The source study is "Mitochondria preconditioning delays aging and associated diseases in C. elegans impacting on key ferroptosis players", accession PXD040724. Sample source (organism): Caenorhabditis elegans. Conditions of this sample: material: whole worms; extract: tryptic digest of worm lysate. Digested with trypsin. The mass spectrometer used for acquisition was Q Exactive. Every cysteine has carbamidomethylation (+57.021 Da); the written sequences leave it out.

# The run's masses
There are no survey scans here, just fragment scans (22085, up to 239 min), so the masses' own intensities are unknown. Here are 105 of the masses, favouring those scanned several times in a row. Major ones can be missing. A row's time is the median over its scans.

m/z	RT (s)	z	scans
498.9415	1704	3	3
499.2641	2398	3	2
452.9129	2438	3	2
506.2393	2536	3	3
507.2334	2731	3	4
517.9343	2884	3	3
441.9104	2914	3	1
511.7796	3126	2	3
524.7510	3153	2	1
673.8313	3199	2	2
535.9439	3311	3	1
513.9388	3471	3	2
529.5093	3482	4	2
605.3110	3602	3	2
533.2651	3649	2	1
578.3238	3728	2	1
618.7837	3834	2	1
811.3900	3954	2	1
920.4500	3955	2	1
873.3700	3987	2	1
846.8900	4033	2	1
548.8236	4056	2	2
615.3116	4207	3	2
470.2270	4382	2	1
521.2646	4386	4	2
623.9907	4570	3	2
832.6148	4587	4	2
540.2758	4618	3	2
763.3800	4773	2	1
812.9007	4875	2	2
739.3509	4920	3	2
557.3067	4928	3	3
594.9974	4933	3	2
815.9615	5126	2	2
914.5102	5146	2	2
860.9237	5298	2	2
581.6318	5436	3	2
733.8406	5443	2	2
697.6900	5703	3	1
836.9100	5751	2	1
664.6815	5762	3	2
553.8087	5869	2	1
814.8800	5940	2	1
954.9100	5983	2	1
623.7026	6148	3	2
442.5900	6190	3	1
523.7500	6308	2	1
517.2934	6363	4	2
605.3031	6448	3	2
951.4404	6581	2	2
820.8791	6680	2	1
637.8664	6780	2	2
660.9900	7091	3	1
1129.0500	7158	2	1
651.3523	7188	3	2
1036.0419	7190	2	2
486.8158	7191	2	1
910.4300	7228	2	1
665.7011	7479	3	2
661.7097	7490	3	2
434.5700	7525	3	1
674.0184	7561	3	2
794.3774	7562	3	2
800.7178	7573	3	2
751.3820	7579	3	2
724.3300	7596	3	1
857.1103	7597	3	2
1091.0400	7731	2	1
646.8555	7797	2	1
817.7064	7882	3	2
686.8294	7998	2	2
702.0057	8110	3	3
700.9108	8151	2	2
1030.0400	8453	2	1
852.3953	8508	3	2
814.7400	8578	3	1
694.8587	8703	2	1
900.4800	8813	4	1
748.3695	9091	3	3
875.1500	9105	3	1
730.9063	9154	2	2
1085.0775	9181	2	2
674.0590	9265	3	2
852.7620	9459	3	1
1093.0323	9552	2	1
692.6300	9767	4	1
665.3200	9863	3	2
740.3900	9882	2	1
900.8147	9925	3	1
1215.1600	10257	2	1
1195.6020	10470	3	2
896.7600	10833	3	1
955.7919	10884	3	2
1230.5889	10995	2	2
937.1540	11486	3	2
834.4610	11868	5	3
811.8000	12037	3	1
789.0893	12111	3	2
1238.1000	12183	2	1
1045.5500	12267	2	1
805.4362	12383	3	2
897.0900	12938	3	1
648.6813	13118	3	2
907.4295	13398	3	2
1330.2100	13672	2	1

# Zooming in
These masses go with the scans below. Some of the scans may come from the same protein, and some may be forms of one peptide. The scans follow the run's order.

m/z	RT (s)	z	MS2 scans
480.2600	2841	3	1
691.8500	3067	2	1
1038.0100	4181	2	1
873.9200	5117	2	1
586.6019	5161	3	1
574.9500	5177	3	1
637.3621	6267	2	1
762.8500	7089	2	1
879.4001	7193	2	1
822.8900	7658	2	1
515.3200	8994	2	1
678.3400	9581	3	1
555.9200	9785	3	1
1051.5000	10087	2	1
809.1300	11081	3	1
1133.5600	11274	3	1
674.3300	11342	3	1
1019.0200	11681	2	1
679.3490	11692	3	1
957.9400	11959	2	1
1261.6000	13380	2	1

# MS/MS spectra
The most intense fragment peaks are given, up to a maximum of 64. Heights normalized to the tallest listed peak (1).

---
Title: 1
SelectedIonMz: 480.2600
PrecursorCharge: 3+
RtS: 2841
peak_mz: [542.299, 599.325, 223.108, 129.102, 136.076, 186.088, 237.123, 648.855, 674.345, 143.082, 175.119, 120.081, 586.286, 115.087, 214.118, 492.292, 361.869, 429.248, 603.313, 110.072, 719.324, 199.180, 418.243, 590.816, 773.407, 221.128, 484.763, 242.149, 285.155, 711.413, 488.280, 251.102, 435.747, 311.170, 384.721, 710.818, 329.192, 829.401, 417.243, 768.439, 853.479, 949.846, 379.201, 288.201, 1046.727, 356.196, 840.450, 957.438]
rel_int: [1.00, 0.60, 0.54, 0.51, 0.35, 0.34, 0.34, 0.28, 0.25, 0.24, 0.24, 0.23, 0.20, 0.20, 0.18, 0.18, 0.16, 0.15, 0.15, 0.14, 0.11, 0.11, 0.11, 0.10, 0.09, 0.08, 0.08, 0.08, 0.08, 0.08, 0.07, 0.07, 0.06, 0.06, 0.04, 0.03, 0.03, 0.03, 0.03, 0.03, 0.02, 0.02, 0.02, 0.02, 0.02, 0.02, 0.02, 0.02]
Possible peptides:
- AAVNPESIAASRPR - 90%
Protein: AT hook Transcription Factor family (attf-2, O17406)
Peak annotations:
115.087  a2
143.082  b2
175.119  y1
242.149  b3
285.155  int(AVN)
311.170  int(VNP)
329.192  y6 2+
356.196  b4
429.248  y8 2+
484.763  y9-H2O 2+
542.299  y10 2+
590.816  y11-NH3 2+
599.325  y11 2+
648.855  y12 2+

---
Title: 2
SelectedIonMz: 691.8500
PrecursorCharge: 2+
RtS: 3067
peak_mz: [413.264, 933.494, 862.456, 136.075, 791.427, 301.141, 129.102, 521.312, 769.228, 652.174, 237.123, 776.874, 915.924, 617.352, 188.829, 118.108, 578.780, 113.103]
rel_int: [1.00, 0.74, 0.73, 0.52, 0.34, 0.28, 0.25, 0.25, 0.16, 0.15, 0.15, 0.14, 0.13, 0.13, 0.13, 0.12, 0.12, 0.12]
Possible peptides:
- YTNAAATTSDIVR - 90%
Protein: Chimerin 2 (chin-1, Q965N4)
Peak annotations:
136.075  imm(Y)
237.123  a2
791.427  y7
862.456  y8
933.494  y9

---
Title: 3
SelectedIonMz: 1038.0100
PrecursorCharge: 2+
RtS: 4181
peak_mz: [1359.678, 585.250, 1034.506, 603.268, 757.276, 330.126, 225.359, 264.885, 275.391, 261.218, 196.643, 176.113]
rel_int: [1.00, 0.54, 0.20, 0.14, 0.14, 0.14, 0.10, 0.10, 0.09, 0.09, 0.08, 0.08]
Possible peptides:
- [+42.0106]-SAETATIPEVSNQETKAEK - 60%
Protein: AT hook Transcription Factor family (attf-2, O17406), if the peptide is right
Peak annotations:
330.126  b3
585.250  b6-H2O
603.268  b6
1034.506  y9
1359.678  y12

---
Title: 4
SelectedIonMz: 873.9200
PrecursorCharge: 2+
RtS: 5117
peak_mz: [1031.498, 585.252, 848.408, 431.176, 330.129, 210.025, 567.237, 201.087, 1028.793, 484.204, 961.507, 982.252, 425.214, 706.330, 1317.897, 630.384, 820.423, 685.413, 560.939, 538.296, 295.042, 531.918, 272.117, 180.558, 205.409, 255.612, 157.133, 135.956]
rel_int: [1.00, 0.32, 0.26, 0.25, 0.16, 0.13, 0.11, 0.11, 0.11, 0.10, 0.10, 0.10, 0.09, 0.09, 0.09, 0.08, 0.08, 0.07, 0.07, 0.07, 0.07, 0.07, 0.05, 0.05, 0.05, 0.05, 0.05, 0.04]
Possible peptides:
- [+42.0106]-SAETATIPEVSNQETK - 90%
Protein: AT hook Transcription Factor family (attf-2, O17406)
Peak annotations:
201.087  b2
330.129  b3
431.176  b4
484.204  b5-H2O
585.252  b6-H2O
706.330  y6
1031.498  y9

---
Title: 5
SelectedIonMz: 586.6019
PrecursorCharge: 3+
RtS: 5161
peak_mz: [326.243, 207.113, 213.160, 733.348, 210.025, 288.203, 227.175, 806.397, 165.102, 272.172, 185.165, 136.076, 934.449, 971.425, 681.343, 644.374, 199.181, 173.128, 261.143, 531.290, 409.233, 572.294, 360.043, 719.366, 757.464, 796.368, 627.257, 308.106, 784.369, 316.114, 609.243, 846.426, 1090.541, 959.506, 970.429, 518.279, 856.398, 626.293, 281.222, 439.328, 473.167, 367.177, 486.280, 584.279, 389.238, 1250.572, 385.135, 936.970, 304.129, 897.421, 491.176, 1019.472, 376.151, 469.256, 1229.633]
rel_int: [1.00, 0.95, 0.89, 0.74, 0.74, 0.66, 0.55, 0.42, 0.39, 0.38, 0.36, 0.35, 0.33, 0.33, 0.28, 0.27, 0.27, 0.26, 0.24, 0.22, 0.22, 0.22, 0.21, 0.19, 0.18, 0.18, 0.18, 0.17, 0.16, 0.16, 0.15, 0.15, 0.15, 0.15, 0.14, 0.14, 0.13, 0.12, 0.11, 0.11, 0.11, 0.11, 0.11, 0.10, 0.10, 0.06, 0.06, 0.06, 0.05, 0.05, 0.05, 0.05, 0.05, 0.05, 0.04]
Possible peptides:
- FCSICGVQSFYHPR - 99%
Protein: CENP-V/GFA domain-containing protein (CELE_F25B4.8, Q8MNR9)
Peak annotations:
136.076  imm(Y)
272.172  y2
308.106  b2
409.233  y3
572.294  y4
719.366  y5
806.397  y6
934.449  y7
1090.541  y9
1250.572  y10

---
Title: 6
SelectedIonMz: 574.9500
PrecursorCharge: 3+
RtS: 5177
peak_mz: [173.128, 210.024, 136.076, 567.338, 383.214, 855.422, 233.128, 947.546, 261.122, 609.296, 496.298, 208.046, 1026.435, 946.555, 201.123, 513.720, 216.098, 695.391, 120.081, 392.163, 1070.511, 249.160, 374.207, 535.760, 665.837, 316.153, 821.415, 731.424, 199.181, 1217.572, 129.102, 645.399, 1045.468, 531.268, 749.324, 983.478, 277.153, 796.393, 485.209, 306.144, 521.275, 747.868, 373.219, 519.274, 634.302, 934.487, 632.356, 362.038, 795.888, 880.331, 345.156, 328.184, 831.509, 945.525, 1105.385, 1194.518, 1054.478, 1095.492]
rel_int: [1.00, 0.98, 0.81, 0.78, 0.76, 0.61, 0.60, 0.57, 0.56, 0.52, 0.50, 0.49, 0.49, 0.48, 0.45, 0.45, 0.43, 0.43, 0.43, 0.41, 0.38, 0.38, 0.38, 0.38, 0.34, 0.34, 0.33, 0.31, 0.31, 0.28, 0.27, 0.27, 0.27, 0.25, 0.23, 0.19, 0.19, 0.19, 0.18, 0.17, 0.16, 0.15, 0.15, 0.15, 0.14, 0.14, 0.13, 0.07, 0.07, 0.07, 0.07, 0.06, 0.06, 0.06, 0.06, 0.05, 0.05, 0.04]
Possible peptides: not identified

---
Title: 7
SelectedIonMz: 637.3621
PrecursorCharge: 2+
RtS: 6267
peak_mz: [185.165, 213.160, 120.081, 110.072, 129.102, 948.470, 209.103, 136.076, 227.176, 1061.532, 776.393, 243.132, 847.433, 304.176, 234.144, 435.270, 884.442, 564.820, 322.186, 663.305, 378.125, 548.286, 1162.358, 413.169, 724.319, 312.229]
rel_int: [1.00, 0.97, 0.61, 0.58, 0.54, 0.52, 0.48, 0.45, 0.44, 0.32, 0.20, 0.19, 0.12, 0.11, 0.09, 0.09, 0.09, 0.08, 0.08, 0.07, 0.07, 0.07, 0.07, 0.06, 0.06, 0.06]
Possible peptides:
- IVITALDCLQK - 99%
Protein: SEC7 domain-containing protein (agef-1, G5EFH7)
Peak annotations:
129.102  y1-H2O
185.165  a2
213.160  b2
548.286  y4
663.305  y5
776.393  y6
847.433  y7
948.470  y8

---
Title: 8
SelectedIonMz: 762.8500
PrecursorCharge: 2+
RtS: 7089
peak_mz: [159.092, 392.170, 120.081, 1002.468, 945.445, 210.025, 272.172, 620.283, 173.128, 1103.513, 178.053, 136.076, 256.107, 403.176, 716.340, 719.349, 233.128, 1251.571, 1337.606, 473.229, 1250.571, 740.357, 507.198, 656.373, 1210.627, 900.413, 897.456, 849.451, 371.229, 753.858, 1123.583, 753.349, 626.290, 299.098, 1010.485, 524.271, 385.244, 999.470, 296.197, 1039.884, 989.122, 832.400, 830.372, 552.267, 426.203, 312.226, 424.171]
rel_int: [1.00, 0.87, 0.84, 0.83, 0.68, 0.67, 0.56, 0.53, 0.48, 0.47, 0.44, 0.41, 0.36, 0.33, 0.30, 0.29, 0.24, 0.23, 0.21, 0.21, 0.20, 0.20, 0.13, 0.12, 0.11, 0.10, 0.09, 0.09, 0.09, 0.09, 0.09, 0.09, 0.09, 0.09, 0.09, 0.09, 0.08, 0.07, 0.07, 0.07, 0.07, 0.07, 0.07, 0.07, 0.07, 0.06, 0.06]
Possible peptides:
- WSFTGPEVLDGCR via the M+1 peak - 99%
Protein: CENP-V/GFA domain-containing protein (CELE_F25B4.8, Q8MNR9)
Peak annotations:
120.081  imm(F)
159.092  imm(W)
256.107  b2-H2O
392.170  y3
403.176  b3-H2O
473.229  y8 2+
507.198  y4
552.267  y10 2+
620.283  y5
719.349  y6
753.349  precursor-H2O 2+
753.858  precursor-H2O 2+ M+1
830.372  y7-H2O
945.445  y8
1002.468  y9
1103.513  y10
1250.571  y11
1251.571  y11 M+1
1337.606  y12

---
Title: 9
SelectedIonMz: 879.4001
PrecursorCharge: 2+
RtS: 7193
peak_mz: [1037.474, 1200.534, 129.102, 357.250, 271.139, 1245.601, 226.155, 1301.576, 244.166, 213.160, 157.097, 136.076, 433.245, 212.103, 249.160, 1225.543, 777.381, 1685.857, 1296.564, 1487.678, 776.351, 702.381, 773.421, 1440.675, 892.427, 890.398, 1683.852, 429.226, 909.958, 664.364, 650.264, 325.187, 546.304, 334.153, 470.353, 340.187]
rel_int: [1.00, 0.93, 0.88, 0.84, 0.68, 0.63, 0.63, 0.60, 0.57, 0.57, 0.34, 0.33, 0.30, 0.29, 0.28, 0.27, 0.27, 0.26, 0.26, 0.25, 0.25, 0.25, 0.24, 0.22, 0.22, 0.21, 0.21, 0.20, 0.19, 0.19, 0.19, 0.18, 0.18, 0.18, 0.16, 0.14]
Possible peptides:
- GVNWTYFNGQEWEK - 99%
Protein: CENP-V/GFA domain-containing protein (CELE_F25B4.8, Q8MNR9)
Peak annotations:
129.102  a2
136.076  imm(Y)
157.097  b2
271.139  b3
776.351  y6
890.398  y7
1037.474  y8
1200.534  y9
1296.564  b11
1301.576  y10
1487.678  y11

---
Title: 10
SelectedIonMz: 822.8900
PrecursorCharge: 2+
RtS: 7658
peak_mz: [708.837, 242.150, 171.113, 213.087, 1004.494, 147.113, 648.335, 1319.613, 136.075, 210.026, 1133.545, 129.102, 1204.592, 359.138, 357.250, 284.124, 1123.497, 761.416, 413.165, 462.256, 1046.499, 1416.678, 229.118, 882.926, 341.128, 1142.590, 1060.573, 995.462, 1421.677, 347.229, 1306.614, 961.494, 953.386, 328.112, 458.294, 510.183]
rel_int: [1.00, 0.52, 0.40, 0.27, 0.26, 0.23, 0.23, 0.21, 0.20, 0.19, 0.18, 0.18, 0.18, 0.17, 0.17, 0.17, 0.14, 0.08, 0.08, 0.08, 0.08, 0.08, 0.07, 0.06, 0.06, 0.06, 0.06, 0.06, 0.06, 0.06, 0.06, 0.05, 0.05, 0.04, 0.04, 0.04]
Possible peptides:
- IDPDAENELWDSIK - 99%
Protein: UPF0046 protein K07C11.7 (K07C11.7, Q21268)
Peak annotations:
129.102  y1-H2O
147.113  y1
213.087  int(DP)
229.118  b2
284.124  int(PDA)
328.112  int(DPD)
347.229  y3
413.165  int(PDAE)
462.256  y4
648.335  y5
708.837  y12 2+
761.416  y6
1004.494  y8
1133.545  y9
1204.592  y10
1319.613  y11
1416.678  y12

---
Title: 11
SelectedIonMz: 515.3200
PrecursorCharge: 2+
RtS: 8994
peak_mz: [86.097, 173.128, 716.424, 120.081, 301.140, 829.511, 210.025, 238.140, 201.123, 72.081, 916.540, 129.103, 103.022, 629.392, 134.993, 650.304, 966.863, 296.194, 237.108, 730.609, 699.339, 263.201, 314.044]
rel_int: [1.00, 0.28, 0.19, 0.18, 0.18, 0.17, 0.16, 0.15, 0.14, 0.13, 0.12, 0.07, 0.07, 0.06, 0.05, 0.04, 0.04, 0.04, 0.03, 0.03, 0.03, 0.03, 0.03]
Possible peptides:
- LSLSDLLLR - 99%
Protein: Tudor domain-containing protein (rsd-6, Q19491)
Peak annotations:
86.097  imm(L/I)
173.128  a2
201.123  b2
296.194  b3-H2O
629.392  y5
716.424  y6
829.511  y7
916.540  y8

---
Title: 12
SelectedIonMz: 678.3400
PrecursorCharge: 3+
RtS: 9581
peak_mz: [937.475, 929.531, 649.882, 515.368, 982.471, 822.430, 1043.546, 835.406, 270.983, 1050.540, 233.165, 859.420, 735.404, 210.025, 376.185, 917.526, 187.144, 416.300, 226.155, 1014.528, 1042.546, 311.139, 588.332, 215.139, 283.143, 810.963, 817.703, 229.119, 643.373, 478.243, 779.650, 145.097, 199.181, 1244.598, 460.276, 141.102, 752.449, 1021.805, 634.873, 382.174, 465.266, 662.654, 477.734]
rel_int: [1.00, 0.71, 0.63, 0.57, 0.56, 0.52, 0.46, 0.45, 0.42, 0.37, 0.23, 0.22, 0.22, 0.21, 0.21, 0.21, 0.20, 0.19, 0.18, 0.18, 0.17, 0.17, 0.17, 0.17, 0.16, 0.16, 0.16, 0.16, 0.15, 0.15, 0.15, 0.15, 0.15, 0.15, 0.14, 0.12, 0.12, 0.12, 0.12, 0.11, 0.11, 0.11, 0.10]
Possible peptides:
- FKEDFPAFLDSFQEALK via the M+1 peak - 90%
Protein: SEC7 domain-containing protein (agef-1, G5EFH7)
Peak annotations:
376.185  int(FLD)
460.276  y4
588.332  y5
735.404  y6
822.430  y7
835.406  b7
937.475  y8
982.471  b8
1050.540  y9

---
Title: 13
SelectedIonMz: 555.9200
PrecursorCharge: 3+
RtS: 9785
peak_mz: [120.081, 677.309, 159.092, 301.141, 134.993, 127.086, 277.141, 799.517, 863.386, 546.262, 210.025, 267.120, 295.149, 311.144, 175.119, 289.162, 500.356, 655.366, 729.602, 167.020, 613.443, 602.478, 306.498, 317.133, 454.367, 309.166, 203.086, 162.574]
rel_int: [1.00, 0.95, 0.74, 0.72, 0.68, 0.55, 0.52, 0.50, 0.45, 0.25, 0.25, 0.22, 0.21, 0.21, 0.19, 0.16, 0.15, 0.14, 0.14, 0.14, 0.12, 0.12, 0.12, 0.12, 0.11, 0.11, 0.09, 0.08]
Possible peptides: no confident match

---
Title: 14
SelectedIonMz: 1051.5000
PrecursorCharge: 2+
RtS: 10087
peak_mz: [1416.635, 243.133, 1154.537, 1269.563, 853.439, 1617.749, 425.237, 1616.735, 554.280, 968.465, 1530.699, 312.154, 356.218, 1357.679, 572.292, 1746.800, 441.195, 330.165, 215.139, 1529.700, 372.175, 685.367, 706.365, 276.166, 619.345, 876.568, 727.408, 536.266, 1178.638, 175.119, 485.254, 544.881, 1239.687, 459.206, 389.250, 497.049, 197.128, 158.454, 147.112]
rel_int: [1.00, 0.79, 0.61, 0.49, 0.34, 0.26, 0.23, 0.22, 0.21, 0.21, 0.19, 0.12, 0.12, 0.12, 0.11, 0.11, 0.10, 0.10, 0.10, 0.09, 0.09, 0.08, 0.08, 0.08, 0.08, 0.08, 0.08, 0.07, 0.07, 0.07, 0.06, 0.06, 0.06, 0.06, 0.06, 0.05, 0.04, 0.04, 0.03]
Possible peptides:
- ELIESEPPLSDDDYNPLR - 90%
Protein: Intraflagellar transport protein 122 homolog (daf-10, G5EFW7)
Peak annotations:
175.119  y1
215.139  a2
243.133  b2
312.154  int(IES-H2O)
330.165  int(IES)
356.218  b3
459.206  int(IESE)
485.254  b4
554.280  b5-H2O
572.292  b5
1530.699  y13
1617.749  y14
1746.800  y15
Likely also present: IEIESLFDGEDFSETLTR (2+), giving y2 276.166, y3 389.250, y5 619.345, y7 853.439, y8 968.465, y10 1154.537, y11 1269.563, y12 1416.635, y14 1616.735

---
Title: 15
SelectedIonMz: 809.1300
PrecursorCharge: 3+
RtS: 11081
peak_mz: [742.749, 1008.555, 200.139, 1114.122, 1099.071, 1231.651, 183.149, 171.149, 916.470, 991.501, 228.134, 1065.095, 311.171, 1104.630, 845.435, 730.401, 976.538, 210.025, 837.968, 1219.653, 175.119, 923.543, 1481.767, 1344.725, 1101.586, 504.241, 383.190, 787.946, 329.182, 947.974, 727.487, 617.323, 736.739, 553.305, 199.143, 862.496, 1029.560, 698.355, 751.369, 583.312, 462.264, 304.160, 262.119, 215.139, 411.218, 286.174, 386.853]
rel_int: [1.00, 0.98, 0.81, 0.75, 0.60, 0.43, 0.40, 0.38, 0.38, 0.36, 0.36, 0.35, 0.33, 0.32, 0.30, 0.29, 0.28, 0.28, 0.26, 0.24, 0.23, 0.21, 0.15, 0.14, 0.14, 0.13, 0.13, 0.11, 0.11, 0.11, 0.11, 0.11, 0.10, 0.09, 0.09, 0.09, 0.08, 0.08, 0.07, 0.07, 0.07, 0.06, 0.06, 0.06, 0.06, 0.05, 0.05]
Possible peptides:
- VVPLGDAVVELLDKNSSLISSIR via the M+1 peak - 90%
Protein: Elongation factor-like 1 (CELE_K10C3.5, O17944)
Peak annotations:
171.149  a2
175.119  y1
199.143  b2
383.190  int(PLGD)
462.264  y4
742.749  y21 3+
787.946  y14 2+
862.496  y8
976.538  y9
1008.555  y19 2+
1065.095  y20 2+
1104.630  y10
1219.653  y11

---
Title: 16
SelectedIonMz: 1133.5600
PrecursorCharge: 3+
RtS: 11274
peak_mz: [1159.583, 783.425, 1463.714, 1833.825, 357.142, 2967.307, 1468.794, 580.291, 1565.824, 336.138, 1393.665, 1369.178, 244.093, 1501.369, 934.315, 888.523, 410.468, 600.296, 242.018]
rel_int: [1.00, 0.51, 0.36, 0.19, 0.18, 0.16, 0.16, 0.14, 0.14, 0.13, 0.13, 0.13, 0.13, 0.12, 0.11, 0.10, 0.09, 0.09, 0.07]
Possible peptides:
- MFGVDITTLCMAHGADLPPIVPLCIGEVESR - 60%
Protein: Chimerin 2 (chin-1, Q965N4), if the peptide is right
Peak annotations:
244.093  int(GAD)
336.138  b3
580.291  y10 2+
783.425  y14 2+
1159.583  y10
1468.794  y13
1565.824  y14
1833.825  b17

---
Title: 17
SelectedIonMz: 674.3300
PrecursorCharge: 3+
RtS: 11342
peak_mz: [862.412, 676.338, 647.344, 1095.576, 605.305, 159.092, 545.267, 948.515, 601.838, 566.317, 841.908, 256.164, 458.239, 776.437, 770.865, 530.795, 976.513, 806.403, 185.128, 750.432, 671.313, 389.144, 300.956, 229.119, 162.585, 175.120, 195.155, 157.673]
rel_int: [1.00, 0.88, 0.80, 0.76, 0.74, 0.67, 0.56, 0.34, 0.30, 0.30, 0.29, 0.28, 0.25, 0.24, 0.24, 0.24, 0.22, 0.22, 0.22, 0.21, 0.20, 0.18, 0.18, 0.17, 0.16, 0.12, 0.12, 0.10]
Possible peptides:
- EVIESMIDQIWAFGPER via the M+1 peak - 75%
- EVIESMIDQ[+0.9840]IWAFGPER - 15%
Deamidation and a 13C precursor both add about 1 Da.
Protein: Elongation factor-like 1 (CELE_K10C3.5, O17944)
Peak annotations (top candidate):
159.092  imm(W)
175.120  y1
229.119  b2
458.239  y4
605.305  y5
671.313  b6-H2O
676.338  y6
862.412  y7

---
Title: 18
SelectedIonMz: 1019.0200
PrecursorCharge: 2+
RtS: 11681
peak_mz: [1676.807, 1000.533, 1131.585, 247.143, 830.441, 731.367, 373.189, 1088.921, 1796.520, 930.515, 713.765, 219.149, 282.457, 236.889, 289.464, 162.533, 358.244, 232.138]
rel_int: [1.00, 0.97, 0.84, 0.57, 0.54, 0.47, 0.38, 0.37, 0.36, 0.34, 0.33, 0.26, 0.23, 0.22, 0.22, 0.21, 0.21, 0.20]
Possible peptides:
- VFLPDFWMAVVESPSVGR via the M+1 peak - 90%
Protein: Large ribosomal subunit protein uL23m (mrpl-23, Q9GYS9)
Peak annotations:
219.149  a2
232.138  y2
247.143  b2
731.367  y7
830.441  y8
1000.533  y10
1131.585  y11
1676.807  y15

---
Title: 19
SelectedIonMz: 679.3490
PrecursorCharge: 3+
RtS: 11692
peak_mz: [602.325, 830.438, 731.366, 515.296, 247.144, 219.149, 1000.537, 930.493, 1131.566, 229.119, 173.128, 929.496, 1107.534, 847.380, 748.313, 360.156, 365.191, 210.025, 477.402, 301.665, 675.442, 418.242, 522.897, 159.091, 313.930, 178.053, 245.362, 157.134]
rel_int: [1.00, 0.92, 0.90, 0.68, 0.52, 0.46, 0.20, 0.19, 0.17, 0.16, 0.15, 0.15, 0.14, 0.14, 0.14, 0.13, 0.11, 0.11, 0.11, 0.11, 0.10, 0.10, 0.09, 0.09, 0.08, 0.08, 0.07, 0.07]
Possible peptides:
- VFLPDFWMAVVESPSVGR - 99%
Protein: Large ribosomal subunit protein uL23m (mrpl-23, Q9GYS9)
Peak annotations:
159.091  imm(W)
219.149  a2
229.119  int(VE)
247.144  b2
301.665  y6 2+
360.156  int(PDF)
418.242  y4
515.296  y5
602.325  y6
731.366  y7
748.313  int(PDFWMA)
830.438  y8
929.496  y9
1000.537  y10
1107.534  b9
1131.566  y11

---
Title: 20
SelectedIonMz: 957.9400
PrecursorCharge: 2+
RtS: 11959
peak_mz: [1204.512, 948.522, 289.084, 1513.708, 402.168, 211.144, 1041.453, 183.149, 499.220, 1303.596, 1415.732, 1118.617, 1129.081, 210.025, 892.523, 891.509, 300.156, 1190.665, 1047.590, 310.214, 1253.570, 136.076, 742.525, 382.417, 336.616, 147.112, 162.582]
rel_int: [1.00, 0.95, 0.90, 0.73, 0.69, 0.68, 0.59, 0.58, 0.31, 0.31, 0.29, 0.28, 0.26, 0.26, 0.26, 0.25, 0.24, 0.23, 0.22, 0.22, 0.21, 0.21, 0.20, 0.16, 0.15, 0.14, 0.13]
Possible peptides:
- [+42.0106]-MDLPIVYYDETEWAK - 99%
Protein: Dynactin subunit 5 (dnc-5, Q9N4I1)
Peak annotations:
136.076  imm(Y)
147.112  y1
183.149  int(LP-CO)
211.144  int(LP)
289.084  b2
310.214  int(PIV)
402.168  b3
499.220  b4
1041.453  y8
1204.512  y9
1513.708  y12

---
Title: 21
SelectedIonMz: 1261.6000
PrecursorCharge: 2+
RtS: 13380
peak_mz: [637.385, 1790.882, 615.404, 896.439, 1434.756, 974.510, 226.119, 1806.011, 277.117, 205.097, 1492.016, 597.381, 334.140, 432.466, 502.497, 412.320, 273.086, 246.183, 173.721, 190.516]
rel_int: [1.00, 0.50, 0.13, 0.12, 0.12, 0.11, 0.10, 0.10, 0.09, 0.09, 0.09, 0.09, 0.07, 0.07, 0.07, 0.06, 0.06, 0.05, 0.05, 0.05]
Possible peptides:
- GFEFSYPQMFEALEEDLELVK via the M+1 peak - 90%
Protein: Large ribosomal subunit protein uL23m (mrpl-23, Q9GYS9)
Peak annotations:
205.097  b2
246.183  y2
334.140  b3
974.510  y8
1434.756  y12
1790.882  y15

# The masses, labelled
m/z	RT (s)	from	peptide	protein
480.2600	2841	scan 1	AAVNPESIAASRPR	attf-2
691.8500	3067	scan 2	YTNAAATTSDIVR	chin-1
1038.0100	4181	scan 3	[+42.0106]-SAETATIPEVSNQETKAEK (uncertain)	attf-2, if the peptide is right
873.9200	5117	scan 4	[+42.0106]-SAETATIPEVSNQETK	attf-2
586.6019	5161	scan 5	FCSICGVQSFYHPR	CENP-V/GFA domain-containing protein (Q8MNR9)
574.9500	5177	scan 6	unknown	-
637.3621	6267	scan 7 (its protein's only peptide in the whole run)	IVITALDCLQK	agef-1 (rests on one peptide)
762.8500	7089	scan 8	WSFTGPEVLDGCR via the M+1 peak	CENP-V/GFA domain-containing protein (Q8MNR9)
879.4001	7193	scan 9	GVNWTYFNGQEWEK	CENP-V/GFA domain-containing protein (Q8MNR9)
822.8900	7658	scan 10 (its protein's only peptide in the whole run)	IDPDAENELWDSIK	K07C11.7 (rests on one peptide)
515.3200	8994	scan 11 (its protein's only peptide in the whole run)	LSLSDLLLR	rsd-6 (rests on one peptide)
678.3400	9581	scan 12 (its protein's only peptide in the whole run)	FKEDFPAFLDSFQEALK via the M+1 peak	agef-1 (rests on one peptide)
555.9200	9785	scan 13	unknown	-
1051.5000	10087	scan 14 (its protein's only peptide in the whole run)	ELIESEPPLSDDDYNPLR	daf-10 (rests on one peptide)
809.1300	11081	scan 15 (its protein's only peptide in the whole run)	VVPLGDAVVELLDKNSSLISSIR via the M+1 peak	Elongation factor-like 1 (O17944) (rests on one peptide)
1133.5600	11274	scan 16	MFGVDITTLCMAHGADLPPIVPLCIGEVESR (uncertain)	chin-1, if the peptide is right
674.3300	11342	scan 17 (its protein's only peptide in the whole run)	EVIESMIDQIWAFGPER via the M+1 peak (uncertain)	Elongation factor-like 1 (O17944) (rests on one peptide)
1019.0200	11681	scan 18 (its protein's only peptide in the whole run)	VFLPDFWMAVVESPSVGR via the M+1 peak	mrpl-23 (rests on one peptide)
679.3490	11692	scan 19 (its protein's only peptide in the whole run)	VFLPDFWMAVVESPSVGR	mrpl-23 (rests on one peptide)
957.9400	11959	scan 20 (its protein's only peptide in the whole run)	[+42.0106]-MDLPIVYYDETEWAK	dnc-5 (rests on one peptide)
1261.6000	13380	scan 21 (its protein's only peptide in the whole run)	GFEFSYPQMFEALEEDLELVK via the M+1 peak	mrpl-23 (rests on one peptide)

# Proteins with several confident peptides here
- Scans 1 and 4: 2 peptides of AT hook Transcription Factor family (attf-2, O17406). These scans cover residues 2-17 and 256-269 of its 415 residues. Scan 3 may belong here too.
- Scans 5, 8 and 9: 3 peptides of CENP-V/GFA domain-containing protein (CELE_F25B4.8, Q8MNR9). These scans cover residues 17-29, 73-86 and 106-119 of its 129 residues.
- Scans 7 and 12: 2 peptides of SEC7 domain-containing protein (agef-1, G5EFH7). These scans cover residues 94-104 and 1111-1127 of its 1594 residues.
- Scans 15 and 17: 2 peptides of Elongation factor-like 1 (CELE_K10C3.5, O17944). These scans cover residues 585-607 and 645-661 of its 894 residues.
- Scans 18, 19 and 21: 2 peptides of Large ribosomal subunit protein uL23m (mrpl-23, Q9GYS9). These scans cover residues 18-35 and 110-130 of its 159 residues.